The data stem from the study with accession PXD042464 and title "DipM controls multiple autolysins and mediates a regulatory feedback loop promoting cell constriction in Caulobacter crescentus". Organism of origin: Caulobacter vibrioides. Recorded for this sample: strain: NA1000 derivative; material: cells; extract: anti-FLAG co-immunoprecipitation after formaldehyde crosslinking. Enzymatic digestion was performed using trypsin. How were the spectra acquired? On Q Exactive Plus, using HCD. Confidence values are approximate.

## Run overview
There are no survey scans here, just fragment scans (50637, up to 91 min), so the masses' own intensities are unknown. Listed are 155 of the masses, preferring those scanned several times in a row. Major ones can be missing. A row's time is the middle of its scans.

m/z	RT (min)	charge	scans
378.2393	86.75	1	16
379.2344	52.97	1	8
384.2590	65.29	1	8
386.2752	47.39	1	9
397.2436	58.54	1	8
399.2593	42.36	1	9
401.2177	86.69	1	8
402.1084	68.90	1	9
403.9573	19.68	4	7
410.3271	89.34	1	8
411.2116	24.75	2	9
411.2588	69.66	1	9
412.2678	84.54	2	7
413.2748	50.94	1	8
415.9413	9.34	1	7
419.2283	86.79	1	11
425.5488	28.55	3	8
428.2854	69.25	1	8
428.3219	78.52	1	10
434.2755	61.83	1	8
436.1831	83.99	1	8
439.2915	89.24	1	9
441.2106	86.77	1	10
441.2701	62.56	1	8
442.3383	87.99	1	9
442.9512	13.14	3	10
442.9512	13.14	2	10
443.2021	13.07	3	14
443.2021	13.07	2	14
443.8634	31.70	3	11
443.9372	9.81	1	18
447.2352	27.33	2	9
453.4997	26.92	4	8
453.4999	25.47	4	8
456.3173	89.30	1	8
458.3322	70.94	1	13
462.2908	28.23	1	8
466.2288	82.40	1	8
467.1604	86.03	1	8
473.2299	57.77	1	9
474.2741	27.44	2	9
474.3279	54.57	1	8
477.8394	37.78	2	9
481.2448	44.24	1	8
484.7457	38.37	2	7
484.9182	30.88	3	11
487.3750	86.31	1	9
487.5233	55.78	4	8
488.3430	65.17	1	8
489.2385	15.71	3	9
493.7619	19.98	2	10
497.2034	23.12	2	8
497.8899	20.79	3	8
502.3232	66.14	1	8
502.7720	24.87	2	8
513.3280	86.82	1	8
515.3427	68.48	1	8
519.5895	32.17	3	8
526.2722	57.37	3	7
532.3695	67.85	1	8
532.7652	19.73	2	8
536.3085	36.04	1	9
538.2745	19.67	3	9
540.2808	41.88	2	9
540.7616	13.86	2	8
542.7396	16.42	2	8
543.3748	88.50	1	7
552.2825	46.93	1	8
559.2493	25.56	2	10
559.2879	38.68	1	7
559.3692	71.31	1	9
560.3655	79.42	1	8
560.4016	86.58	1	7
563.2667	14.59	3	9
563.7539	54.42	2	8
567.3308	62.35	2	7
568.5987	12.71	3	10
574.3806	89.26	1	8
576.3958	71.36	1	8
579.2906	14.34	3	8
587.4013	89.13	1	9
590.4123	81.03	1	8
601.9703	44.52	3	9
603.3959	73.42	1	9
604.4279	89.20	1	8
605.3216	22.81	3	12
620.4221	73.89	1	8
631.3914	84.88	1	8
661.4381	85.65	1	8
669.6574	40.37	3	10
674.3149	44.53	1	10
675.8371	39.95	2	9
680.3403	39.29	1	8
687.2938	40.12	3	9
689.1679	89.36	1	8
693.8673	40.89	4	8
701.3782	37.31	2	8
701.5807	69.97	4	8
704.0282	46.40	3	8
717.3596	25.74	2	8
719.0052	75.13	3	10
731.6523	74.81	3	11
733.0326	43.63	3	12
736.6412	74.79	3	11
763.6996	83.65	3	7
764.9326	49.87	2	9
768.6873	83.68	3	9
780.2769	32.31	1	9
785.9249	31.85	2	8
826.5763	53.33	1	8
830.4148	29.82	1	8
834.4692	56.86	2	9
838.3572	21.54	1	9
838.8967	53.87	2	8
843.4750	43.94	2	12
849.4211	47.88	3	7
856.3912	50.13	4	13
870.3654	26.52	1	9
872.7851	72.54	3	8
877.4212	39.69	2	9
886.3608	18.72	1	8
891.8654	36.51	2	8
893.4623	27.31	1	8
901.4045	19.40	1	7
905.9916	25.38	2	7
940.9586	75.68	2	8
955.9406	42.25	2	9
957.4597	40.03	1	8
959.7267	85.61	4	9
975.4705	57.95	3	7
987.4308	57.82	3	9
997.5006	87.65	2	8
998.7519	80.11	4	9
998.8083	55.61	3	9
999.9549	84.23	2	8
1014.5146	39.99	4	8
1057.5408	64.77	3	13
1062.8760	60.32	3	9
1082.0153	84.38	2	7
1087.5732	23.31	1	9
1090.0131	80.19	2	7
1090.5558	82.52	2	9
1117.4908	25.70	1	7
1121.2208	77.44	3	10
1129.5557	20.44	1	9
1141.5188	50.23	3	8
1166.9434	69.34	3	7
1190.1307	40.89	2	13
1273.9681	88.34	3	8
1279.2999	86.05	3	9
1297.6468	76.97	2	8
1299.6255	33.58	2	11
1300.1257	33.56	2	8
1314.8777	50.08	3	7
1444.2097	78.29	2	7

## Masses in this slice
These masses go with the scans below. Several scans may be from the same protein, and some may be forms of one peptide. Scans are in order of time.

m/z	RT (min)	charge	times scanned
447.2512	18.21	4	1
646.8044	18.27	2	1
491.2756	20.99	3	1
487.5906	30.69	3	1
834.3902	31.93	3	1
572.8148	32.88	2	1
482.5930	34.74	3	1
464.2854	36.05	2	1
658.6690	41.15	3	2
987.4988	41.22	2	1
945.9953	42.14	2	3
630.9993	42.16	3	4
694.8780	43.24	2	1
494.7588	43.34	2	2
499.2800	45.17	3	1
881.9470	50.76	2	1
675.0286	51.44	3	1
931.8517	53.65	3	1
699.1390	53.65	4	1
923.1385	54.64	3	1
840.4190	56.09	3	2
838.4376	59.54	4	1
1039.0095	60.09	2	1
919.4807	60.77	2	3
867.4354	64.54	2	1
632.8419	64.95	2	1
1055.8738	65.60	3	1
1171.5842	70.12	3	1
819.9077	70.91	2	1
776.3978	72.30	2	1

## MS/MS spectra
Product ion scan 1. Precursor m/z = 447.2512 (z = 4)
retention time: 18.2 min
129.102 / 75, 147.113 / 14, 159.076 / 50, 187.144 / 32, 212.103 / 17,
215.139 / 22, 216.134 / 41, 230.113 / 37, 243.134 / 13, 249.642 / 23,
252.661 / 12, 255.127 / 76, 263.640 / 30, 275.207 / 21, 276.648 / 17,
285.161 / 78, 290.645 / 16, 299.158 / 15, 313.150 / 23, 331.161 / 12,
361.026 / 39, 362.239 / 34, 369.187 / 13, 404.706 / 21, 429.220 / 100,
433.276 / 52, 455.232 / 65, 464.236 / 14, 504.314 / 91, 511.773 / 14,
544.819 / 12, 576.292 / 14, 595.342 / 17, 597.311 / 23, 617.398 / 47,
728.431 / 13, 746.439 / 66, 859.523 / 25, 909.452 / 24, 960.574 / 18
Peptide: TGRNPATGATIEIAASKK [confident]
Source protein: DNA-binding protein HU (CCNA_02416, A0A0H3CAE3)
Annotation: 129.102 y(1)-H2O; 147.113 y(1); 159.076 b(2); 187.144 TI-CO internal; 212.103 NP internal; 215.139 TI internal; 216.134 SK internal; 230.113 ATG internal; 243.134 IE internal; 252.661 y(5)^2+; 255.127 b(5)-NH3^2+; 263.640 b(5)^2+; 275.207 y(2); 290.645 b(6)-NH3^2+; 299.158 b(6)^2+; 331.161 TGAT internal; 362.239 y(3); 369.187 b(8)-H2O^2+; 404.706 b(9)-H2O^2+; 429.220 b(4); 433.276 y(4); 455.232 b(10)-H2O^2+; 464.236 b(10)^2+; 504.314 y(5); 511.773 b(11)-H2O^2+; 544.819 y(11)^2+; 576.292 b(12)-H2O^2+; 595.342 y(12)^2+; 597.311 b(6); 617.398 y(6); 728.431 y(7)-H2O; 746.439 y(7); 859.523 y(8); 909.452 b(10)-H2O; 960.574 y(9)

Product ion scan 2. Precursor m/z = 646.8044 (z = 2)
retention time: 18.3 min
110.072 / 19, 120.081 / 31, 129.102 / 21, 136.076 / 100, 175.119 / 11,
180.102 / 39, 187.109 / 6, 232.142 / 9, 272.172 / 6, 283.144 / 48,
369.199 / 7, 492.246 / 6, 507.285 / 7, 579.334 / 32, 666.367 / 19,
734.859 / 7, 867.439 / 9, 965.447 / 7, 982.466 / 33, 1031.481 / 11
Peptide: YFDNSSPIHGR [confident]
Source protein: Aldehyde dehydrogenase (CCNA_03695, A0A0H3CCV8)
Annotation: 110.072 imm H; 120.081 imm F; 136.076 imm Y; 175.119 y(1); 232.142 y(2); 283.144 a(2); 369.199 y(3); 579.334 y(5); 666.367 y(6); 867.439 y(8); 965.447 y(9)-NH3; 982.466 y(9)

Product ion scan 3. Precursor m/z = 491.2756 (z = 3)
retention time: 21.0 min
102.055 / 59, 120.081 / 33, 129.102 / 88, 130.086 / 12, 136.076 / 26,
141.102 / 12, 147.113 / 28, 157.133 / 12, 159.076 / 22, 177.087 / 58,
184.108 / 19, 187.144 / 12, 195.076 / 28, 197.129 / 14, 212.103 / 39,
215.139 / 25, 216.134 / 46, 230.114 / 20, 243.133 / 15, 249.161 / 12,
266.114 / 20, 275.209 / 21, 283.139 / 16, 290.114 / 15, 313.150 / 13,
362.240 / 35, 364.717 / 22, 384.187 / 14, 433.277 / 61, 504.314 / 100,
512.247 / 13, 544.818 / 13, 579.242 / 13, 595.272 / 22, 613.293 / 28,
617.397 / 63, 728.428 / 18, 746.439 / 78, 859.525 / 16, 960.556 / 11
Compared with scan 1, the neutral mass is about 314.17 Da lighter. The peaks in common include that scan's y(2), y(3), y(4), y(5), y(6), y(7), y(8) and y(11)^2+. Shifted by that mass: that scan's b(6) to 283.139 (b(3) here).
Peptide: NPATGATIEIAASKK [probable]
Source protein: DNA-binding protein HU (CCNA_02416, A0A0H3CAE3)
Annotation: 102.055 imm E; 129.102 y(1)-H2O; 130.086 y(1)-NH3; 147.113 y(1); 159.076 TG internal; 184.108 a(2); 187.144 TI-CO internal; 195.076 b(2)-NH3; 197.129 TI-H2O internal; 212.103 b(2); 215.139 TI internal; 216.134 SK internal; 230.114 ATG internal; 243.133 IE internal; 266.114 b(3)-NH3; 275.209 y(2); 283.139 b(3); 362.240 y(3); 364.717 y(7)-H2O^2+; 384.187 b(4); 433.277 y(4); 504.314 y(5); 512.247 b(6); 544.818 y(11)^2+; 613.293 b(7); 617.397 y(6); 728.428 y(7)-H2O; 746.439 y(7); 859.525 y(8)

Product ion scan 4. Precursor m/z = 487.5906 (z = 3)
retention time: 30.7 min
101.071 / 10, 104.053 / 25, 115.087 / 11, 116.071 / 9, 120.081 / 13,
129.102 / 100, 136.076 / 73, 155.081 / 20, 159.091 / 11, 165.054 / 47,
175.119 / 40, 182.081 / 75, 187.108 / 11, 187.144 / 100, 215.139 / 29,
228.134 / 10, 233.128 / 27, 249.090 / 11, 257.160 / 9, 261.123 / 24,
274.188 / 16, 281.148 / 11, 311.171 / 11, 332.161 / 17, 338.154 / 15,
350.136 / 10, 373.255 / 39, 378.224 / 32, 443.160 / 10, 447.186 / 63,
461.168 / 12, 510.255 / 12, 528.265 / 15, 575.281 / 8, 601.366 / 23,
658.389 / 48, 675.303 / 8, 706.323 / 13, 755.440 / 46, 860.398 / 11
Peptide: MKPYADPGLDVVR [confident]
Source protein: Methyl-accepting chemotaxis protein (CCNA_02935, A0A0H3CDH1)
Annotation: 104.053 imm M; 136.076 imm Y; 175.119 y(1); 257.160 y(2)-NH3; 274.188 y(2); 332.161 PYA internal; 350.136 YAD internal; 373.255 y(3); 378.224 y(7)^2+; 447.186 PYAD internal; 601.366 y(5); 658.389 y(6); 706.323 b(6); 755.440 y(7); 860.398 b(8)

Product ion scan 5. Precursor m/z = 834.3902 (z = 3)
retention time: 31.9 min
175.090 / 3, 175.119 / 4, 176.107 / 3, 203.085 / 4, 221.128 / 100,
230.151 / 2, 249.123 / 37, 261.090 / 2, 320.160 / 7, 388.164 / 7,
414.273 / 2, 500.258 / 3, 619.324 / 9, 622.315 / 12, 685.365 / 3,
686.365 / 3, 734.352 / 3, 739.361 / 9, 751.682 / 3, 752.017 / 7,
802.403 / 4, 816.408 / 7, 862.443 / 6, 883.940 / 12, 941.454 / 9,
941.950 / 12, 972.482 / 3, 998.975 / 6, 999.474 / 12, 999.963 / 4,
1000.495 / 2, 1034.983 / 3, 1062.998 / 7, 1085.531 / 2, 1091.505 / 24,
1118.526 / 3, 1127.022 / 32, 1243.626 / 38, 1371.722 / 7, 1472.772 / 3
Peptide: TFAGGADDYMTKPFHKDEMIAR [confident]
Source protein: Cell cycle transcriptional regulator CtrA (ctrA, B8H358)
Annotation: 175.119 y(1); 221.128 a(2); 230.151 TK internal; 249.123 b(2); 261.090 EM internal; 320.160 b(3); 500.258 y(8)^2+; 619.324 y(5); 622.315 y(10)^2+; 686.365 y(11)^2+; 734.352 y(6); 751.682 y(20)^3+; 752.017 y(20)^3+ M+1; 802.403 y(13)^2+; 862.443 y(7); 883.940 y(14)^2+; 941.454 y(15)^2+; 941.950 y(15)^2+ M+1; 998.975 y(16)^2+; 999.474 y(16)^2+ M+1; 1062.998 y(18)^2+; 1091.505 y(19)^2+; 1127.022 y(20)^2+; 1243.626 y(10); 1371.722 y(11); 1472.772 y(12)

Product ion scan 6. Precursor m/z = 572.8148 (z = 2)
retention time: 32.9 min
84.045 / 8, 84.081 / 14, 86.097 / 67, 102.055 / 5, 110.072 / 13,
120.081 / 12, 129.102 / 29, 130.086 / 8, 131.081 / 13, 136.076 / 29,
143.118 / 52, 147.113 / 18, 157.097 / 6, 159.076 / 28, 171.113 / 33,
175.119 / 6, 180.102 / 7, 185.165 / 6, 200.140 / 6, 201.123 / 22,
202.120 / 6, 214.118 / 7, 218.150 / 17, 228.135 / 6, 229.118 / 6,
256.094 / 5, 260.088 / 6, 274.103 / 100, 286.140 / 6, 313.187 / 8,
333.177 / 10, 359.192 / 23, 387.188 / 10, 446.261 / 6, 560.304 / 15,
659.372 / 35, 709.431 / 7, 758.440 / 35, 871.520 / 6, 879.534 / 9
Peptide: TGDIVVNLDAK [confident]
Source protein: Cell cycle transcriptional regulator CtrA (ctrA, B8H358)
Annotation: 84.081 imm K-NH3; 86.097 imm L/I; 129.102 y(1)-H2O; 130.086 y(1)-NH3; 131.081 a(2); 147.113 y(1); 159.076 b(2); 200.140 y(2)-H2O; 201.123 y(2)-NH3; 214.118 VN internal; 218.150 y(2); 228.135 NL internal; 229.118 DI internal; 256.094 b(3)-H2O; 274.103 b(3); 286.140 GDI internal; 313.187 VVN internal; 333.177 y(3); 359.192 a(4); 387.188 b(4); 446.261 y(4); 560.304 y(5); 659.372 y(6); 758.440 y(7); 871.520 y(8)

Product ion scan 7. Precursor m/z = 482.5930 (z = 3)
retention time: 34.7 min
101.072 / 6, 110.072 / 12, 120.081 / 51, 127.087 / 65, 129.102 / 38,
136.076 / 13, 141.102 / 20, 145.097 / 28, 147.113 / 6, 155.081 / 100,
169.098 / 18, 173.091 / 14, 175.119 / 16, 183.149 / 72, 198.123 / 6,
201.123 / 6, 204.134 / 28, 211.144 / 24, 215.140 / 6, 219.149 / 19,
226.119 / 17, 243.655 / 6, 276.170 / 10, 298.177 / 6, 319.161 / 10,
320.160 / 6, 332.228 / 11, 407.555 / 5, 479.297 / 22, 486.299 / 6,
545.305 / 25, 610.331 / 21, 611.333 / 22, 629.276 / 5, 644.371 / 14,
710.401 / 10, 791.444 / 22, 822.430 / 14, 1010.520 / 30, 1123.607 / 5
Peptide: GPAPISTDDIFKGK [confident]
Source protein: Glutathione-dependent peroxiredoxin (CCNA_03505, A0A0H3CD91)
Annotation: 120.081 imm F; 127.087 a(2); 129.102 y(1)-H2O; 141.102 PA-CO internal; 147.113 y(1); 155.081 b(2); 169.098 PA internal; 183.149 PI-CO internal; 198.123 a(3); 201.123 IS internal; 204.134 y(2); 211.144 PI internal; 226.119 b(3); 276.170 FK internal; 298.177 PIS internal; 332.228 y(3); 407.555 y(11)^3+; 479.297 y(4); 629.276 PISTDD internal; 822.430 y(7); 1010.520 y(9); 1123.607 y(10)

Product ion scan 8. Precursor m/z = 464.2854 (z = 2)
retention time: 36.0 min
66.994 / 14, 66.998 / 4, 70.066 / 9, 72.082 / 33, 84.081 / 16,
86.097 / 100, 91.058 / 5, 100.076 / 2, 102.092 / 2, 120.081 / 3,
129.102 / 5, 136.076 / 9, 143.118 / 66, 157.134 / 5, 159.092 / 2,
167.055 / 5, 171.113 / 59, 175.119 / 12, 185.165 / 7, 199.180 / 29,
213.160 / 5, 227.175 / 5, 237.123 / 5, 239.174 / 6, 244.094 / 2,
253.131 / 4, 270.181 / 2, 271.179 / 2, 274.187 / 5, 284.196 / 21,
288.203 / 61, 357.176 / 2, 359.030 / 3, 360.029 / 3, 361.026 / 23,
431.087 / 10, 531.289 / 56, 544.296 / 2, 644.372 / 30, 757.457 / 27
Peptide: AVLIGADLR [confident]
Source protein: Pentapeptide repeats containing protein (CCNA_01968, A0A0H3CAS8)
Annotation: 72.082 imm V; 86.097 imm L/I; 143.118 a(2); 171.113 b(2); 175.119 y(1); 185.165 VL-CO internal; 199.180 LI-CO internal; 213.160 VL internal; 227.175 LI internal; 244.094 GAD internal; 271.179 y(2)-NH3; 284.196 b(3); 288.203 y(2); 357.176 IGAD internal; 531.289 y(5); 644.372 y(6); 757.457 y(7)

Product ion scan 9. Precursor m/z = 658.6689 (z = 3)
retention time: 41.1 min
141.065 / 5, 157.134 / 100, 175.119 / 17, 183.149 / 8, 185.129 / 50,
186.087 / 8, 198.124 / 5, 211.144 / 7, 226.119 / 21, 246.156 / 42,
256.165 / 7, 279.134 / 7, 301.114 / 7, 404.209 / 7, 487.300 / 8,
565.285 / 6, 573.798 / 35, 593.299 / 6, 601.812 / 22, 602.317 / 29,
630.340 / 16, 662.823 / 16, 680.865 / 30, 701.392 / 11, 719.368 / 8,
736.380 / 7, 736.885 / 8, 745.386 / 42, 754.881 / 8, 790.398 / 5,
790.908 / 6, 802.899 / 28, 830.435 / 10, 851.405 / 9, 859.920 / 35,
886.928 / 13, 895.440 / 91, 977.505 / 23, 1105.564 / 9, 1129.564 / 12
Peptide: AIANDETLPLEERFEAR [confident]
Source protein: Small ribosomal subunit protein uS14 (rpsN, Q9A8U0)
Annotation: 157.134 a(2); 175.119 y(1); 185.129 b(2); 186.087 AN internal; 246.156 y(2); 256.165 b(3); 301.114 AND internal; 404.209 y(6)^2+; 565.285 y(9)-NH3^2+; 573.798 y(9)^2+; 630.340 y(10)^2+; 680.865 y(11)^2+; 736.380 y(12)-H2O^2+; 736.885 y(12)-H2O^2+ M+1; 745.386 y(12)^2+; 802.899 y(13)^2+; 851.405 y(14)-NH3^2+; 859.920 y(14)^2+; 886.928 y(15)-NH3^2+; 895.440 y(15)^2+; 1129.564 y(9)-NH3
Probable second peptide in the scan: IPQFEVDAAVAR, charge 2, m/z 658.35; its peaks: 211.144 b(2); 487.300 y(5); 701.392 y(7); 830.435 y(8); 977.505 y(9); 1105.564 y(10)

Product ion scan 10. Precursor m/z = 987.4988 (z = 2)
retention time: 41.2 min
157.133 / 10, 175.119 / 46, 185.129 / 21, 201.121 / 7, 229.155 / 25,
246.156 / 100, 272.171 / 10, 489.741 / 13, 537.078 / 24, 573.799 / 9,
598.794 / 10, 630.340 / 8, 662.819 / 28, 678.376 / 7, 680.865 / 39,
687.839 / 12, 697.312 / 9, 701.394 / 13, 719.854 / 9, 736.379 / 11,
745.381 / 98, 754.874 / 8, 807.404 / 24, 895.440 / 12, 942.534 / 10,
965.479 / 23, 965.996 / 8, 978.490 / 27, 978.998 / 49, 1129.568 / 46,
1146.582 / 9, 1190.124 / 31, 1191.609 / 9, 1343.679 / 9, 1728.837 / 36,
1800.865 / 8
Same neutral mass as scan 9, in a different charge state and at about the same time. Recurring here: scan 9's b(2), y(1), y(2), y(9)^2+, y(10)^2+, y(11)^2+, y(12)^2+ and y(15)^2+.
Peptide: AIANDETLPLEERFEAR [confident]
Source protein: Small ribosomal subunit protein uS14 (rpsN, Q9A8U0)
Annotation: 157.133 a(2); 175.119 y(1); 185.129 b(2); 246.156 y(2); 573.799 y(9)^2+; 630.340 y(10)^2+; 678.376 y(5); 680.865 y(11)^2+; 697.312 b(7)-H2O; 736.379 y(12)-H2O^2+; 745.381 y(12)^2+; 807.404 y(6); 895.440 y(15)^2+; 978.490 p-H2O^2+; 978.998 p-NH3^2+; 1129.568 y(9)-NH3; 1146.582 y(9); 1728.837 b(15)

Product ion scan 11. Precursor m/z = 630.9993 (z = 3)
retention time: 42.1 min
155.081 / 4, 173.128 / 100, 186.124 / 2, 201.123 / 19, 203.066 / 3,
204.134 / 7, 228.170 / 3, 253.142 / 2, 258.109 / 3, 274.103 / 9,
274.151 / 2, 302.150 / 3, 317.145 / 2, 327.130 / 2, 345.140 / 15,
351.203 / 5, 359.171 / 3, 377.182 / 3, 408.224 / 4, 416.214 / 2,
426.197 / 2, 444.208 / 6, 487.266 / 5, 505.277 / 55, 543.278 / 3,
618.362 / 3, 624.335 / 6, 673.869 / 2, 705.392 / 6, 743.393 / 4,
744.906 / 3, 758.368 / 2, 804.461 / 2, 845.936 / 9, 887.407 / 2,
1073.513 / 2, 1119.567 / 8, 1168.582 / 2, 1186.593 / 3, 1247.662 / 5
Peptide: SISDAAVKGEEVSIPGFGK [confident]
Source protein: DNA-binding protein HU (CCNA_02416, A0A0H3CAE3)
Annotation: 155.081 PG internal; 173.128 a(2); 186.124 y(2)-H2O; 201.123 b(2); 203.066 SD internal; 204.134 y(2); 228.170 VK internal; 253.142 y(5)^2+; 258.109 DAA internal; 274.103 SDA internal; 302.150 PGF internal; 345.140 SDAA internal; 351.203 y(3); 359.171 PGFG internal; 408.224 y(4); 444.208 KGEE internal; 505.277 y(5); 618.362 y(6); 624.335 y(12)^2+; 673.869 y(13)^2+; 705.392 y(7); 744.906 y(15)^2+; 804.461 y(8); 845.936 y(17)^2+; 1119.567 y(11); 1168.582 b(12)-H2O; 1186.593 b(12); 1247.662 y(12)

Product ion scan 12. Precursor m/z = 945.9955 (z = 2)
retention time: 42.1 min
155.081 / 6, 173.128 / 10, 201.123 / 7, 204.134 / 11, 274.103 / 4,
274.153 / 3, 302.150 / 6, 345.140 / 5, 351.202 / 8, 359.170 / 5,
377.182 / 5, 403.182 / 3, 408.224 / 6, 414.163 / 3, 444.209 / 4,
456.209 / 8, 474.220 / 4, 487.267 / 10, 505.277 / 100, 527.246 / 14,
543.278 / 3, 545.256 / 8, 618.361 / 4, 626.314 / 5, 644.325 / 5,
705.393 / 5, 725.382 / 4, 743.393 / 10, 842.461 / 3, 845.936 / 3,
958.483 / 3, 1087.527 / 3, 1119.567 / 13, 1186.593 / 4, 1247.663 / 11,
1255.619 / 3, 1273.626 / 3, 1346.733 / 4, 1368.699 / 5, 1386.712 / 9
Same neutral mass as scan 11, in a different charge state and at about the same time. Recurring here: scan 11's y(3), y(4), y(5), y(6), y(7), y(11), y(12) and y(17)^2+.
Peptide: SISDAAVKGEEVSIPGFGK [confident]
Source protein: DNA-binding protein HU (CCNA_02416, A0A0H3CAE3)
Annotation: 155.081 PG internal; 173.128 a(2); 201.123 b(2); 204.134 y(2); 274.103 SDA internal; 302.150 PGF internal; 345.140 SDAA internal; 351.202 y(3); 359.170 PGFG internal; 403.182 b(4); 408.224 y(4); 444.209 KGEE internal; 456.209 b(5)-H2O; 474.220 b(5); 505.277 y(5); 527.246 b(6)-H2O; 545.256 b(6); 618.361 y(6); 626.314 b(7)-H2O; 644.325 b(7); 705.393 y(7); 845.936 y(17)^2+; 958.483 b(10); 1087.527 b(11); 1119.567 y(11); 1186.593 b(12); 1247.663 y(12); 1255.619 b(13)-H2O; 1273.626 b(13); 1346.733 y(13); 1368.699 b(14)-H2O; 1386.712 b(14)

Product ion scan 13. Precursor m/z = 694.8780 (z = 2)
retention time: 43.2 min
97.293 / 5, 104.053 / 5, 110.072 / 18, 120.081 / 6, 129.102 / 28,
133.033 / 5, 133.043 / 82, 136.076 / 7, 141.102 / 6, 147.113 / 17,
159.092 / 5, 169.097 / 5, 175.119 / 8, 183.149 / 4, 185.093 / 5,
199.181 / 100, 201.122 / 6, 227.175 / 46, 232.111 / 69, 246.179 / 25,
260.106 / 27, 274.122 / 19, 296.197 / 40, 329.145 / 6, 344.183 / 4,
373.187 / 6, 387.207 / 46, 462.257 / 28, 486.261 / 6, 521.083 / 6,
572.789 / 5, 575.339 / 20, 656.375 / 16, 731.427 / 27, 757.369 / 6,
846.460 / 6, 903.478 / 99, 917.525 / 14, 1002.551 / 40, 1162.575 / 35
Peptide: ILC[+57.0215]VGDGVITDVK [confident]
Source protein: HAD superfamily sugar phosphatase (CCNA_00742, A0A0H3C7P2)
Annotation: 129.102 y(1)-H2O; 133.043 imm C(cam); 147.113 y(1); 199.181 a(2); 227.175 b(2); 232.111 C[+57.0215]V-CO internal; 246.179 y(2); 260.106 C[+57.0215]V internal; 274.122 LC[+57.0215] internal; 329.145 VGDG internal; 344.183 y(3)-NH3; 373.187 LC[+57.0215]V internal; 387.207 b(3); 462.257 y(4); 572.789 y(11)-H2O^2+; 575.339 y(5); 731.427 y(7); 846.460 y(8); 903.478 y(9); 1002.551 y(10); 1162.575 y(11)

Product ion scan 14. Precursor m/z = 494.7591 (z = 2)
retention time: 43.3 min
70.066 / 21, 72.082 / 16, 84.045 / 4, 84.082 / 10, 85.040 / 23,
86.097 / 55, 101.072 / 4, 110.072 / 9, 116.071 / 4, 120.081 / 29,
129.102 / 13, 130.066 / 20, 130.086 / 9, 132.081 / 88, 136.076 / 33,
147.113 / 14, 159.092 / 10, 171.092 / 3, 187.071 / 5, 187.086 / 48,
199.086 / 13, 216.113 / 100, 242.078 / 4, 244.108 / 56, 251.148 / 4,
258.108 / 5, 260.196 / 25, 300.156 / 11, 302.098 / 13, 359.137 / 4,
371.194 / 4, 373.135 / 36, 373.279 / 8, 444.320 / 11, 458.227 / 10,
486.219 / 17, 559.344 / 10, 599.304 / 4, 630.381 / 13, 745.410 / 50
Peptide: GWDADALLK [confident]
Source protein: DUF1993 domain-containing protein (CCNA_03769, A0A0H3CD32)
Annotation: 84.082 imm K-NH3; 86.097 imm L/I; 129.102 y(1)-H2O; 130.086 y(1)-NH3; 147.113 y(1); 159.092 imm W; 187.071 DA internal; 216.113 a(2); 244.108 b(2); 258.108 ADA internal; 260.196 y(2); 300.156 DAL internal; 302.098 DAD internal; 359.137 b(3); 371.194 ADAL internal; 373.135 DADA internal; 373.279 y(3); 444.320 y(4); 559.344 y(5); 630.381 y(6); 745.410 y(7)

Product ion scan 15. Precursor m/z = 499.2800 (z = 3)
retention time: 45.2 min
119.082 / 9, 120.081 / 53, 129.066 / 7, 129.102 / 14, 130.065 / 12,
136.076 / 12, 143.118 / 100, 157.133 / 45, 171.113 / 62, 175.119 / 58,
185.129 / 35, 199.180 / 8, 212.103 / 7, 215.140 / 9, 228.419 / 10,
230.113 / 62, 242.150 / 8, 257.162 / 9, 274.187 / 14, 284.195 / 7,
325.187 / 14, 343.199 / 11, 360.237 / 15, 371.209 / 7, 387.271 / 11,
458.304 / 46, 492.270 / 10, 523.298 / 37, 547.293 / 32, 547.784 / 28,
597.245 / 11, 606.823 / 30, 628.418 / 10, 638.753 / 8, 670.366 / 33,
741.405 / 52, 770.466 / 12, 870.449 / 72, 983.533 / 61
Peptide: VALTQLEAFYGKR [confident]
Source protein: Chitooligosaccharide deacetylase (CCNA_01180, A0A0H3C7H9)
Annotation: 120.081 imm F; 136.076 imm Y; 143.118 a(2); 157.133 AL-CO internal; 171.113 b(2); 175.119 y(1); 185.129 AL internal; 212.103 TQ-H2O internal; 215.140 LT internal; 230.113 TQ internal; 242.150 QL internal; 284.195 b(3); 325.187 LTQ-H2O internal; 343.199 LTQ internal; 360.237 y(3); 371.209 y(6)^2+; 492.270 y(8)^2+; 523.298 y(4); 547.293 y(9)-H2O^2+; 547.784 y(9)-NH3^2+; 606.823 y(10)^2+; 670.366 y(5); 741.405 y(6); 870.449 y(7); 983.533 y(8)

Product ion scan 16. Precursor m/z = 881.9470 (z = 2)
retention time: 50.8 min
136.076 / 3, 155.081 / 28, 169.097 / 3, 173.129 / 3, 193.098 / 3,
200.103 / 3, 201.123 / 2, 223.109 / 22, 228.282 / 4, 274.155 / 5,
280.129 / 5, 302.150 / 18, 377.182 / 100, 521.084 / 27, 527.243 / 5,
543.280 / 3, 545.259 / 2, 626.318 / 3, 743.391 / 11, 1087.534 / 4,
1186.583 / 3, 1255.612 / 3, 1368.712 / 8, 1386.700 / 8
Against scan 11, this peptide measures about 128.10 Da lighter. Shared peaks include that scan's b(2) and b(12). Moved by the same mass: scan 11's y(3) to 223.109 (y(2) here), y(4) to 280.129 (y(3) here), y(5) to 377.182 (y(4) here).
Peptide: SISDAAVKGEEVSIPGFG [probable]
Source protein: DNA-binding protein HU (CCNA_02416, A0A0H3CAE3)
Annotation: 155.081 PG internal; 173.129 a(2); 201.123 b(2); 223.109 y(2); 280.129 y(3); 302.150 PGF internal; 377.182 y(4); 527.243 b(6)-H2O; 545.259 b(6); 626.318 b(7)-H2O; 1087.534 b(11); 1186.583 b(12); 1255.612 b(13)-H2O; 1368.712 b(14)-H2O; 1386.700 b(14)

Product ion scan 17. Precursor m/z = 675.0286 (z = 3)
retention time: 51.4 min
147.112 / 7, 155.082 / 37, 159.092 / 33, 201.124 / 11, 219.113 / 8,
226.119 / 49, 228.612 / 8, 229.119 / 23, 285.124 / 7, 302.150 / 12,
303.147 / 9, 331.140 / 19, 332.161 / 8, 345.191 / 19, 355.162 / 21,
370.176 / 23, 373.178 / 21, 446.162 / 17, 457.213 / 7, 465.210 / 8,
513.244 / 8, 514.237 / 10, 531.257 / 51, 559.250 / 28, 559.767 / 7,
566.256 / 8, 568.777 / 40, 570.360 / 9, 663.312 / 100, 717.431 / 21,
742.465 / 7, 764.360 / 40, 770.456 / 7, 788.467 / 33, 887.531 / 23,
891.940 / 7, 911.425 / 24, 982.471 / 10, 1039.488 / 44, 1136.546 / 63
Peptide: GKTVALFAVPGAFTPTC[+57.0215]SAK [confident]
Source protein: Glutathione-dependent peroxiredoxin (CCNA_03505, A0A0H3CD91)
Annotation: 147.112 y(1); 155.082 PG internal; 201.124 y(2)-NH3; 219.113 FA internal; 226.119 PGA internal; 332.161 y(6)^2+; 465.210 y(4); 559.767 y(11)-H2O^2+; 566.256 y(5); 568.777 y(11)^2+; 570.360 b(6); 663.312 y(6); 717.431 b(7); 764.360 y(7); 770.456 b(8)-H2O; 788.467 b(8); 887.531 b(9); 911.425 y(8); 982.471 y(9); 1039.488 y(10); 1136.546 y(11)

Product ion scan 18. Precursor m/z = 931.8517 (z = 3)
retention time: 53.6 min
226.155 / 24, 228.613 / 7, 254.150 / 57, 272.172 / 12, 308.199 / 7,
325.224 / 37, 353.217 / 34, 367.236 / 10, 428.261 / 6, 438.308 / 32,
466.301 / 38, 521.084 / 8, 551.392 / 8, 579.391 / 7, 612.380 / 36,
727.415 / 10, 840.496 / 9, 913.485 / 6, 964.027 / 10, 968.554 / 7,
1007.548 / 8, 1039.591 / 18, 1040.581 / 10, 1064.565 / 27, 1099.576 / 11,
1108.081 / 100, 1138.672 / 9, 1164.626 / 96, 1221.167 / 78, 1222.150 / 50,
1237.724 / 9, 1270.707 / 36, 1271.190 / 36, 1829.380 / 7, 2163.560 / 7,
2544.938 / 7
Peptide: GPVVLISNSPRPSHDVVAQLDALGVPR [confident]
Source protein: HAD superfamily sugar phosphatase (CCNA_00742, A0A0H3C7P2)
Annotation: 226.155 a(3); 254.150 b(3); 272.172 y(2); 325.224 a(4); 353.217 b(4); 367.236 LGVP internal; 428.261 y(4); 438.308 a(5); 466.301 b(5); 551.392 a(6); 579.391 b(6); 612.380 y(6); 727.415 y(7); 840.496 y(8); 913.485 b(18)^2+; 964.027 y(18)^2+; 968.554 y(9); 1007.548 y(19)^2+; 1039.591 y(10); 1064.565 y(20)^2+; 1099.576 y(21)-NH3^2+; 1108.081 y(21)^2+; 1138.672 y(11); 1164.626 y(22)^2+; 1221.167 y(23)^2+; 1237.724 y(12); 1270.707 y(24)^2+

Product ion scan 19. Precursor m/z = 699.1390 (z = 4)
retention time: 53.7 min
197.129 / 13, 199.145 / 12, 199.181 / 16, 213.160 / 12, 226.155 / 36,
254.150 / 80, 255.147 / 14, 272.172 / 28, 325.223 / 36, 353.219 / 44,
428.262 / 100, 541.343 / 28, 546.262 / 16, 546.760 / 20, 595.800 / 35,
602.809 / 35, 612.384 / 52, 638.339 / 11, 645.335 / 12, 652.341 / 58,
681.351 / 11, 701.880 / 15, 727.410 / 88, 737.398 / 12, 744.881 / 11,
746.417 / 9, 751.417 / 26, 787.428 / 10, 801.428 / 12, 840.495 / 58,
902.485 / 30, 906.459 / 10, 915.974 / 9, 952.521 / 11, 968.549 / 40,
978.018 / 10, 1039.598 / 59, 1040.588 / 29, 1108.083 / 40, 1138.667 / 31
Same neutral mass as scan 18, at another charge and at about the same time. Recurring here: scan 18's y(4), y(6), y(7), y(8), y(9), y(10), y(11) and y(21)^2+.
Peptide: GPVVLISNSPRPSHDVVAQLDALGVPR [probable]
Source protein: HAD superfamily sugar phosphatase (CCNA_00742, A0A0H3C7P2)
Annotation: 197.129 PV internal; 199.145 VV internal; 213.160 VL internal; 226.155 a(3); 254.150 b(3); 255.147 y(2)-NH3; 272.172 y(2); 325.223 a(4); 353.219 b(4); 428.262 y(4); 541.343 y(5); 612.384 y(6); 727.410 y(7); 840.495 y(8); 968.549 y(9); 1039.598 y(10); 1108.083 y(21)^2+; 1138.667 y(11)

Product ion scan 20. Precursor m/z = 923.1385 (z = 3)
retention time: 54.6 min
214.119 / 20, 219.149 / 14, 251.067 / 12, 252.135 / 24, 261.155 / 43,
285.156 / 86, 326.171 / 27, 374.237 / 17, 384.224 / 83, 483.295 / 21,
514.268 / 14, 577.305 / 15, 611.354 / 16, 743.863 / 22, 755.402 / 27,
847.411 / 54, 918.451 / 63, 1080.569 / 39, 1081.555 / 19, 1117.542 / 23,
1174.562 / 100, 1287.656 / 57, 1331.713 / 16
Peptide: VNAVVQGSPLDPATMIGAQASEEQLNK [confident]
Source protein: Aldehyde dehydrogenase (CCNA_03695, A0A0H3CCV8)
Annotation: 214.119 b(2); 261.155 y(2); 285.156 b(3); 326.171 PLD internal; 374.237 y(3); 384.224 b(4); 483.295 b(5); 514.268 PATMI internal; 611.354 b(6); 755.402 b(8); 847.411 y(7); 918.451 y(8); 1080.569 b(11); 1117.542 y(10); 1174.562 y(11); 1287.656 y(12); 1331.713 b(14)-H2O

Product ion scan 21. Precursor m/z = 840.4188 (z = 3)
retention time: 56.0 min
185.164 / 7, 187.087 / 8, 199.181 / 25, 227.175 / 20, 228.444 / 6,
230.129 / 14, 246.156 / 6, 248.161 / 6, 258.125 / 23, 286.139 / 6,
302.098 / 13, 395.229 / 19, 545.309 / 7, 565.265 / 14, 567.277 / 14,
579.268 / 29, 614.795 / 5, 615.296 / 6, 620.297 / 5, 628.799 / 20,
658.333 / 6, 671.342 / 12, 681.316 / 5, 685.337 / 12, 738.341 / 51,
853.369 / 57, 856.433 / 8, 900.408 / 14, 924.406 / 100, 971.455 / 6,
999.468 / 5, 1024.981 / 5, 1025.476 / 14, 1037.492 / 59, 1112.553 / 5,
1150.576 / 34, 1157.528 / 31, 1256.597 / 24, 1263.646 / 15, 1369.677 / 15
Peptide: AWGKDQGIDGEVLLIADGNGDFTK [confident]
Source protein: Glutathione-dependent peroxiredoxin (CCNA_03505, A0A0H3CD91)
Annotation: 199.181 LL-CO internal; 227.175 LL internal; 230.129 a(2); 248.161 y(2); 258.125 b(2); 286.139 GID internal; 302.098 DGE internal; 395.229 y(3); 567.277 y(5); 579.268 b(11)^2+; 628.799 b(12)^2+; 681.316 y(6); 685.337 b(13)^2+; 738.341 y(7); 853.369 y(8); 856.433 b(8); 924.406 y(9); 971.455 b(9); 1037.492 y(10); 1150.576 y(11); 1157.528 b(11); 1256.597 b(12); 1369.677 b(13)

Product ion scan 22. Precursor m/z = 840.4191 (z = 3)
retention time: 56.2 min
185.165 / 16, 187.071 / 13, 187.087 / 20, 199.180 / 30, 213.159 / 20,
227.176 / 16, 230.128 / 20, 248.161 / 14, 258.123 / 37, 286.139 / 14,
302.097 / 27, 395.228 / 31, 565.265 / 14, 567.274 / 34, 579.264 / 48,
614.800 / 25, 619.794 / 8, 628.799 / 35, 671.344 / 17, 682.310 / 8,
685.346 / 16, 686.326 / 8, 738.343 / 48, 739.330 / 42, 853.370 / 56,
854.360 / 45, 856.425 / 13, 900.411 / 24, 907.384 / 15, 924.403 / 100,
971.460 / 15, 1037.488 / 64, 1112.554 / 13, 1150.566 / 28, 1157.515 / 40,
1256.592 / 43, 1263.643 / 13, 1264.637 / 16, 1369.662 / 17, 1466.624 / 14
The same precursor as scan 21 and at about the same time. Recurring here: scan 21's y(2), y(3), y(5), y(7), y(8), y(9), y(10) and y(11).
Peptide: AWGKDQGIDGEVLLIADGNGDFTK [confident]
Source protein: Glutathione-dependent peroxiredoxin (CCNA_03505, A0A0H3CD91)
Annotation: 185.165 VL-CO internal; 187.071 GE internal; 199.180 LL-CO internal; 213.159 VL internal; 227.176 LL internal; 230.128 a(2); 248.161 y(2); 258.123 b(2); 286.139 GID internal; 302.097 DGE internal; 395.228 y(3); 567.274 y(5); 579.264 b(11)^2+; 619.794 b(12)-H2O^2+; 628.799 b(12)^2+; 685.346 b(13)^2+; 686.326 b(6); 738.343 y(7); 853.370 y(8); 856.425 b(8); 907.384 y(9)-NH3; 924.403 y(9); 971.460 b(9); 1037.488 y(10); 1150.566 y(11); 1157.515 b(11); 1256.592 b(12); 1263.643 y(12); 1264.637 y(12) M+1; 1369.662 b(13)

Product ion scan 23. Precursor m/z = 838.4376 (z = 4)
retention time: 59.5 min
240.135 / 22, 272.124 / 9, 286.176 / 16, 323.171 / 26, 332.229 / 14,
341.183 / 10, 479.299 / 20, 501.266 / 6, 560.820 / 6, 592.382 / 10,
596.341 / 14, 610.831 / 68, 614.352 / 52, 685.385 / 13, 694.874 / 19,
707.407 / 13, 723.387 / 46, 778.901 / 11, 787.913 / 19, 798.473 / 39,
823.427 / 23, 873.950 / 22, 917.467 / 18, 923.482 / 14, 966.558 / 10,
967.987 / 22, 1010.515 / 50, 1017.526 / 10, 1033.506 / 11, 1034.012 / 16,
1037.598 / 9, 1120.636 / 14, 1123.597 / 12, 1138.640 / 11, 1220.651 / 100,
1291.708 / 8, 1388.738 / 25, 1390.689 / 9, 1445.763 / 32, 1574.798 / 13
Relative to scan 7, this peptide measures about 1904.96 Da heavier. Recurring here: scan 7's y(3), y(4), y(9) and y(10).
Peptide: AIKVGDTLPAATFMTSTAEGPAPISTDDIFKGK [confident]
Source protein: Glutathione-dependent peroxiredoxin (CCNA_03505, A0A0H3CD91)
Annotation: 240.135 PAA internal; 272.124 VGD internal; 323.171 GPAP internal; 332.229 y(3); 341.183 PAAT internal; 479.299 y(4); 560.820 b(12)-H2O^2+; 592.382 y(5); 610.831 y(11)^2+; 685.385 b(7); 694.874 y(13)^2+; 707.407 y(6); 723.387 y(14)^2+; 778.901 y(15)-H2O^2+; 787.913 y(15)^2+; 798.473 b(8); 823.427 y(16)^2+; 873.950 y(17)^2+; 917.467 y(18)^2+; 923.482 y(8); 966.558 b(10); 967.987 y(19)^2+; 1010.515 y(9); 1033.506 y(20)^2+; 1034.012 y(20)^2+ M+1; 1037.598 b(11); 1120.636 b(12)-H2O; 1123.597 y(10); 1138.640 b(12); 1220.651 y(11); 1291.708 y(12); 1388.738 y(13); 1445.763 y(14); 1574.798 y(15)

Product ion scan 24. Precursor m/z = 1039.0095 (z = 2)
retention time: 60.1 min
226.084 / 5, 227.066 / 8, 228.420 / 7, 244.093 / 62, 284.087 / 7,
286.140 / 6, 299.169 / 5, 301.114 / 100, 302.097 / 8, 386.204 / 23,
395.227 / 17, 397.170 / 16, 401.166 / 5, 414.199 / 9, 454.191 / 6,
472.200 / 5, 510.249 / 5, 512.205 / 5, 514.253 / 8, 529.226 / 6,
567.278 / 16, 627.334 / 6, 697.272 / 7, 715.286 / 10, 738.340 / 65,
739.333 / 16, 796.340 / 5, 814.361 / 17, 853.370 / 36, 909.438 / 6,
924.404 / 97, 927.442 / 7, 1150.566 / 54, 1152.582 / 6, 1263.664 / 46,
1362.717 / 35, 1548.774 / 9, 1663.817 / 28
Compared with scan 21, the neutral mass is about 442.23 Da lighter. The peaks in common include that scan's y(3), y(5), y(7), y(8), y(9) and y(11). Shifted by that mass: that scan's b(8) to 414.199 (b(4) here), b(9) to 529.226 (b(5) here), b(11) to 715.286 (b(7) here), b(12) to 814.361 (b(8) here), b(13) to 927.442 (b(9) here).
Peptide: DQGIDGEVLLIADGNGDFTK [confident]
Source protein: Glutathione-dependent peroxiredoxin (CCNA_03505, A0A0H3CD91)
Annotation: 226.084 b(2)-H2O; 227.066 b(2)-NH3; 244.093 b(2); 284.087 b(3)-NH3; 286.140 GID internal; 299.169 QGI internal; 301.114 b(3); 302.097 DGE internal; 386.204 a(4); 395.227 y(3); 397.170 b(4)-NH3; 401.166 DGEV internal; 414.199 b(4); 510.249 y(4); 512.205 b(5)-NH3; 529.226 b(5); 567.278 y(5); 697.272 b(7)-H2O; 715.286 b(7); 738.340 y(7); 796.340 b(8)-H2O; 814.361 b(8); 853.370 y(8); 909.438 b(9)-H2O; 924.404 y(9); 927.442 b(9); 1150.566 y(11); 1263.664 y(12); 1362.717 y(13); 1548.774 y(15); 1663.817 y(16)

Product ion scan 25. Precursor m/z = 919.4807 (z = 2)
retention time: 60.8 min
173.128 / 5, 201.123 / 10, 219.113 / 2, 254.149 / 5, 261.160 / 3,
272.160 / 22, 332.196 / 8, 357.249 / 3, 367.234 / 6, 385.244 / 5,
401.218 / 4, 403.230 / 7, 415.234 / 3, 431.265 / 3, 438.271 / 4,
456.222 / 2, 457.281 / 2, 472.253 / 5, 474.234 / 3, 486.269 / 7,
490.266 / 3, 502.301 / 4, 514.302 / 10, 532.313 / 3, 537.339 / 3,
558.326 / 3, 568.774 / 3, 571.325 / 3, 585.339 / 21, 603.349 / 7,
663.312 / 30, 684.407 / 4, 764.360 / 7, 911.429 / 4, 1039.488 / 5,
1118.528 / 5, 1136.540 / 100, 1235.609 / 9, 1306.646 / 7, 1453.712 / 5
Compared with scan 17, this peptide measures about 185.12 Da lighter. Recurring here: scan 17's y(6), y(7), y(8), y(10), y(11) and y(11)^2+. Shifted by that mass: scan 17's b(6) to 385.244 (b(4) here), b(7) to 532.313 (b(5) here), b(8) to 603.349 (b(6) here).
Peptide: TVALFAVPGAFTPTC[+57.0215]SAK [confident]
Source protein: Glutathione-dependent peroxiredoxin (CCNA_03505, A0A0H3CD91)
Annotation: 173.128 a(2); 201.123 b(2); 219.113 FA internal; 254.149 b(3)-H2O; 261.160 LF internal; 272.160 b(3); 332.196 ALF internal; 357.249 a(4); 367.234 b(4)-H2O; 385.244 b(4); 415.234 FAVP internal; 431.265 VALF internal; 474.234 PGAFT internal; 514.302 b(5)-H2O; 532.313 b(5); 568.774 y(11)^2+; 585.339 b(6)-H2O; 603.349 b(6); 663.312 y(6); 684.407 b(7)-H2O; 764.360 y(7); 911.429 y(8); 1039.488 y(10); 1118.528 y(11)-H2O; 1136.540 y(11); 1235.609 y(12); 1306.646 y(13); 1453.712 y(14)

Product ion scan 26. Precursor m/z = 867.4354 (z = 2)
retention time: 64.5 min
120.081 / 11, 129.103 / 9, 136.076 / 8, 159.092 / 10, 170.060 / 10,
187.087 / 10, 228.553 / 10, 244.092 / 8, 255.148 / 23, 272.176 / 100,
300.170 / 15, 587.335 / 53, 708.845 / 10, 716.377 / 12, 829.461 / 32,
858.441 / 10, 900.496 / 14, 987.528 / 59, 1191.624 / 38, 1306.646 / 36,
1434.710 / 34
Peptide: WIQDGFSALEPMIAR [confident]
Source protein: Maleylpyruvate isomerase (CCNA_03683, A0A0H3CFM6)
Annotation: 120.081 imm F; 159.092 imm W; 244.092 QD internal; 272.176 a(2); 300.170 b(2); 587.335 y(5); 708.845 y(13)-H2O^2+; 716.377 y(6); 829.461 y(7); 858.441 p-H2O^2+; 900.496 y(8); 987.528 y(9); 1191.624 y(11); 1306.646 y(12); 1434.710 y(13)

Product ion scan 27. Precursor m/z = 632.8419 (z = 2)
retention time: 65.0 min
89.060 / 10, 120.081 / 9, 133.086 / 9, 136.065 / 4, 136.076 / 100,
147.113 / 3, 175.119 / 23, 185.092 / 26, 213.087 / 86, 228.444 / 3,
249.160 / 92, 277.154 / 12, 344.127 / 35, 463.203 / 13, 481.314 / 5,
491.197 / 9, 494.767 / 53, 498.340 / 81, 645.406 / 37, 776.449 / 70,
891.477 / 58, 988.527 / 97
Peptide: LYPDMFPLIR [confident]
Source protein: DUF1993 domain-containing protein (CCNA_03769, A0A0H3CD32)
Annotation: 120.081 imm F; 136.076 imm Y; 175.119 y(1); 185.092 PD-CO internal; 213.087 PD internal; 249.160 a(2); 277.154 b(2); 344.127 PDM internal; 481.314 y(4)-NH3; 491.197 PDMF internal; 494.767 y(8)^2+; 498.340 y(4); 645.406 y(5); 776.449 y(6); 891.477 y(7); 988.527 y(8)

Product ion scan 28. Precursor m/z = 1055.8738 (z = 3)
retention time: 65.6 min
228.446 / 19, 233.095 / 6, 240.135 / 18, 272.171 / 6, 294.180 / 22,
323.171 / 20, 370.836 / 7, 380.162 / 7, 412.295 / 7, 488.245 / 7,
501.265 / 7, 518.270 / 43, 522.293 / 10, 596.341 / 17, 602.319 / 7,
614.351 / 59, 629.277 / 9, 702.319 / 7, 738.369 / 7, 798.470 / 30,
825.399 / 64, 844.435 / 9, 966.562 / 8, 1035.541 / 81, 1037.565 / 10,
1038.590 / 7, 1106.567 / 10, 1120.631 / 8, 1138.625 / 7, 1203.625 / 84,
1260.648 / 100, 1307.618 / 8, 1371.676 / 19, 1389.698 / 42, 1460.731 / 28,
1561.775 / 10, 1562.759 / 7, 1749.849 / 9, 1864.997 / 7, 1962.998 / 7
Against scan 23, the neutral mass is about 185.12 Da lighter. The peaks in common include scan 23's b(8), b(10) and b(12). Shifted by that mass: scan 23's y(4) to 294.180 (y(2) here), y(6) to 522.293 (y(4) here), y(8) to 738.369 (y(6) here), y(9) to 825.399 (y(7) here), y(11) to 1035.541 (y(9) here).
Peptide: AIKVGDTLPAATFMTSTAEGPAPISTDDIFK [confident]
Source protein: Glutathione-dependent peroxiredoxin (CCNA_03505, A0A0H3CD91)
Annotation: 233.095 MT internal; 240.135 PAA internal; 294.180 y(2); 323.171 GPAP internal; 380.162 TFM internal; 412.295 b(4); 518.270 y(9)^2+; 522.293 y(4); 602.319 y(11)^2+; 629.277 PISTDD internal; 738.369 y(6); 798.470 b(8); 825.399 y(7); 844.435 b(17)-H2O^2+; 966.562 b(10); 1035.541 y(9); 1106.567 y(10); 1120.631 b(12)-H2O; 1138.625 b(12); 1203.625 y(11); 1260.648 y(12); 1371.676 y(13)-H2O; 1389.698 y(13); 1460.731 y(14); 1561.775 y(15); 1749.849 y(17); 1962.998 b(20)

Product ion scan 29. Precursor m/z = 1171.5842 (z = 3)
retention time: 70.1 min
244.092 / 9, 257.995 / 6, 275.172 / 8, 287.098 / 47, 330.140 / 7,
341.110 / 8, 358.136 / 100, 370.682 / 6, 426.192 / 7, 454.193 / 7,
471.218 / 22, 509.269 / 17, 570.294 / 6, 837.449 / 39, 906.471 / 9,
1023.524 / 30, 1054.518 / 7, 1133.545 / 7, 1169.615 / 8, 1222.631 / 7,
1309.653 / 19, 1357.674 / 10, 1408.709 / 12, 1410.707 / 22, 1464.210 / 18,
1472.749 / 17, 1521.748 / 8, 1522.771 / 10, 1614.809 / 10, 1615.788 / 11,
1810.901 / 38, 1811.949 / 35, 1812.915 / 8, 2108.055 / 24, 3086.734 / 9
Peptide: NDGAIVQTFDDTKPSLPVGFTSAQWGSLASFGAK [probable]
Source protein: Chitooligosaccharide deacetylase (CCNA_01180, A0A0H3C7H9)
Annotation: 244.092 DGA internal; 275.172 y(3); 287.098 b(3); 330.140 a(4); 341.110 b(4)-NH3; 358.136 b(4); 454.193 b(5)-NH3; 471.218 b(5); 509.269 y(5); 570.294 b(6); 837.449 y(9); 1023.524 y(10); 1222.631 y(12); 1309.653 y(13); 1357.674 y(26)^2+; 1410.707 y(14); 1521.748 y(29)^2+; 1614.809 y(16); 1810.901 y(18); 2108.055 y(21)

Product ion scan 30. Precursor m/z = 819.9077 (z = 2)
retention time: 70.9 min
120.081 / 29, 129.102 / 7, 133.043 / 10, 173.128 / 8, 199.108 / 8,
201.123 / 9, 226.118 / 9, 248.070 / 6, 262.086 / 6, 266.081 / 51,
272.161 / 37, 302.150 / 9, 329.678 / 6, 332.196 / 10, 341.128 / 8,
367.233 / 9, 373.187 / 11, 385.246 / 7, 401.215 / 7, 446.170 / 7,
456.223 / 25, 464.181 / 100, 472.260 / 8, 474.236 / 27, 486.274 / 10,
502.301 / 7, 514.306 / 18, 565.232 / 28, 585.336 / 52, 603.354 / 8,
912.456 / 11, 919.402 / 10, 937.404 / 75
Against scan 25, the neutral mass is about 199.15 Da lighter. Recurring here: scan 25's b(2), b(3), b(4) and b(6). Moved by the same mass: scan 25's y(11) to 937.404 (y(9) here).
Peptide: TVALFAVPGAFTPTC[+57.0215]S [probable]
Source protein: Glutathione-dependent peroxiredoxin (CCNA_03505, A0A0H3CD91)
Annotation: 120.081 imm F; 133.043 imm C(cam); 173.128 a(2); 199.108 TP internal; 201.123 b(2); 226.118 PGA internal; 248.070 y(2)-H2O; 262.086 TC[+57.0215] internal; 266.081 y(2); 272.161 b(3); 332.196 ALF internal; 367.233 b(4)-H2O; 373.187 PGAF internal; 385.246 b(4); 446.170 y(4)-H2O; 464.181 y(4); 474.236 PGAFT internal; 514.306 b(5)-H2O; 565.232 y(5); 585.336 b(6)-H2O; 603.354 b(6); 919.402 y(9)-H2O; 937.404 y(9)

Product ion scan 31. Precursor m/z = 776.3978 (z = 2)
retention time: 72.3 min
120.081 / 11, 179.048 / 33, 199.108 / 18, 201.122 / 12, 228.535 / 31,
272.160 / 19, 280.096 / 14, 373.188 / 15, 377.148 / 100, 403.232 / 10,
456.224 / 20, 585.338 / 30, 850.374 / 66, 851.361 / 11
Against scan 30, this peptide measures about 87.02 Da lighter. Recurring here: that scan's b(2) and b(3). Shifted by that mass: that scan's y(9) to 850.374 (y(8) here).
Peptide: TVALFAVPGAFTPTC[+57.0215] [probable]
Source protein: Glutathione-dependent peroxiredoxin (CCNA_03505, A0A0H3CD91)
Annotation: 120.081 imm F; 179.048 y(1); 199.108 TP internal; 201.122 b(2); 272.160 b(3); 280.096 y(2); 373.188 PGAF internal; 377.148 y(3); 403.232 ALFA internal; 585.338 b(6)-H2O; 850.374 y(8)

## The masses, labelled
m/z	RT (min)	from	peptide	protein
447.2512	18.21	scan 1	TGRNPATGATIEIAASKK	DNA-binding protein HU (A0A0H3CAE3)
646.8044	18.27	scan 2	YFDNSSPIHGR	Aldehyde dehydrogenase (A0A0H3CCV8)
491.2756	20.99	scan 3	NPATGATIEIAASKK	DNA-binding protein HU (A0A0H3CAE3)
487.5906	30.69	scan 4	MKPYADPGLDVVR	Methyl-accepting chemotaxis protein (A0A0H3CDH1)
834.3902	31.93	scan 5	TFAGGADDYMTKPFHKDEMIAR	ctrA
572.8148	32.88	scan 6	TGDIVVNLDAK	ctrA
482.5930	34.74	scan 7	GPAPISTDDIFKGK	Glutathione-dependent peroxiredoxin (A0A0H3CD91)
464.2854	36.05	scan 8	AVLIGADLR	Pentapeptide repeats containing protein (A0A0H3CAS8)
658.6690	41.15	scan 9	AIANDETLPLEERFEAR	rpsN
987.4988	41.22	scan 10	AIANDETLPLEERFEAR	rpsN
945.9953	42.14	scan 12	SISDAAVKGEEVSIPGFGK	DNA-binding protein HU (A0A0H3CAE3)
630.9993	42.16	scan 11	SISDAAVKGEEVSIPGFGK	DNA-binding protein HU (A0A0H3CAE3)
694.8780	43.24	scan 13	ILC[+57.0215]VGDGVITDVK	HAD superfamily sugar phosphatase (A0A0H3C7P2)
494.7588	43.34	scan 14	GWDADALLK	DUF1993 domain-containing protein (A0A0H3CD32)
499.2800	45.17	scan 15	VALTQLEAFYGKR	Chitooligosaccharide deacetylase (A0A0H3C7H9)
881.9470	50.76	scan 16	SISDAAVKGEEVSIPGFG	DNA-binding protein HU (A0A0H3CAE3)
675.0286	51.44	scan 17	GKTVALFAVPGAFTPTC[+57.0215]SAK	Glutathione-dependent peroxiredoxin (A0A0H3CD91)
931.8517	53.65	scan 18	GPVVLISNSPRPSHDVVAQLDALGVPR	HAD superfamily sugar phosphatase (A0A0H3C7P2)
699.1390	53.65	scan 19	GPVVLISNSPRPSHDVVAQLDALGVPR	HAD superfamily sugar phosphatase (A0A0H3C7P2)
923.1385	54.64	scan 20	VNAVVQGSPLDPATMIGAQASEEQLNK	Aldehyde dehydrogenase (A0A0H3CCV8)
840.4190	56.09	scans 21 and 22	AWGKDQGIDGEVLLIADGNGDFTK	Glutathione-dependent peroxiredoxin (A0A0H3CD91)
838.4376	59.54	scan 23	AIKVGDTLPAATFMTSTAEGPAPISTDDIFKGK	Glutathione-dependent peroxiredoxin (A0A0H3CD91)
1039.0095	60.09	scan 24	DQGIDGEVLLIADGNGDFTK	Glutathione-dependent peroxiredoxin (A0A0H3CD91)
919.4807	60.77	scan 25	TVALFAVPGAFTPTC[+57.0215]SAK	Glutathione-dependent peroxiredoxin (A0A0H3CD91)
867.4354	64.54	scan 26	WIQDGFSALEPMIAR	Maleylpyruvate isomerase (A0A0H3CFM6)
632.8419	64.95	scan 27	LYPDMFPLIR	DUF1993 domain-containing protein (A0A0H3CD32)
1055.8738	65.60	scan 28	AIKVGDTLPAATFMTSTAEGPAPISTDDIFK	Glutathione-dependent peroxiredoxin (A0A0H3CD91)
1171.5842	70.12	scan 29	NDGAIVQTFDDTKPSLPVGFTSAQWGSLASFGAK	Chitooligosaccharide deacetylase (A0A0H3C7H9)
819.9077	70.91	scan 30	TVALFAVPGAFTPTC[+57.0215]S	Glutathione-dependent peroxiredoxin (A0A0H3CD91)
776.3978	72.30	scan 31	TVALFAVPGAFTPTC[+57.0215]	Glutathione-dependent peroxiredoxin (A0A0H3CD91)

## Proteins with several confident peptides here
- Scans 1, 3, 11, 12 and 16: 4 peptides of DNA-binding protein HU (CCNA_02416, A0A0H3CAE3). These scans cover residues 32-50 and 60-77 of its 92 residues.
- Scans 2 and 20: 2 peptides of Aldehyde dehydrogenase (CCNA_03695, A0A0H3CCV8). These scans cover residues 35-45 and 325-351 of its 506 residues.
- Scans 5 and 6: 2 peptides of Cell cycle transcriptional regulator CtrA (ctrA, B8H358). These scans cover residues 90-111 and 129-139 of its 231 residues.
- Scans 7, 17, 21, 22, 23, 24, 25, 28, 30 and 31: 9 peptides of Glutathione-dependent peroxiredoxin (CCNA_03505, A0A0H3CD91). These scans cover residues 2-52 and 85-108 of its 160 residues.
- Scans 13, 18 and 19: 2 peptides of HAD superfamily sugar phosphatase (CCNA_00742, A0A0H3C7P2). These scans cover residues 48-74 and 221-233 of its 286 residues.
- Scans 14 and 27: 2 peptides of DUF1993 domain-containing protein (CCNA_03769, A0A0H3CD32). These scans cover residues 35-43 and 46-55 of its 168 residues.
- Scans 15 and 29: 2 peptides of Chitooligosaccharide deacetylase (CCNA_01180, A0A0H3C7H9). These scans cover residues 167-179 and 613-646 of its 725 residues.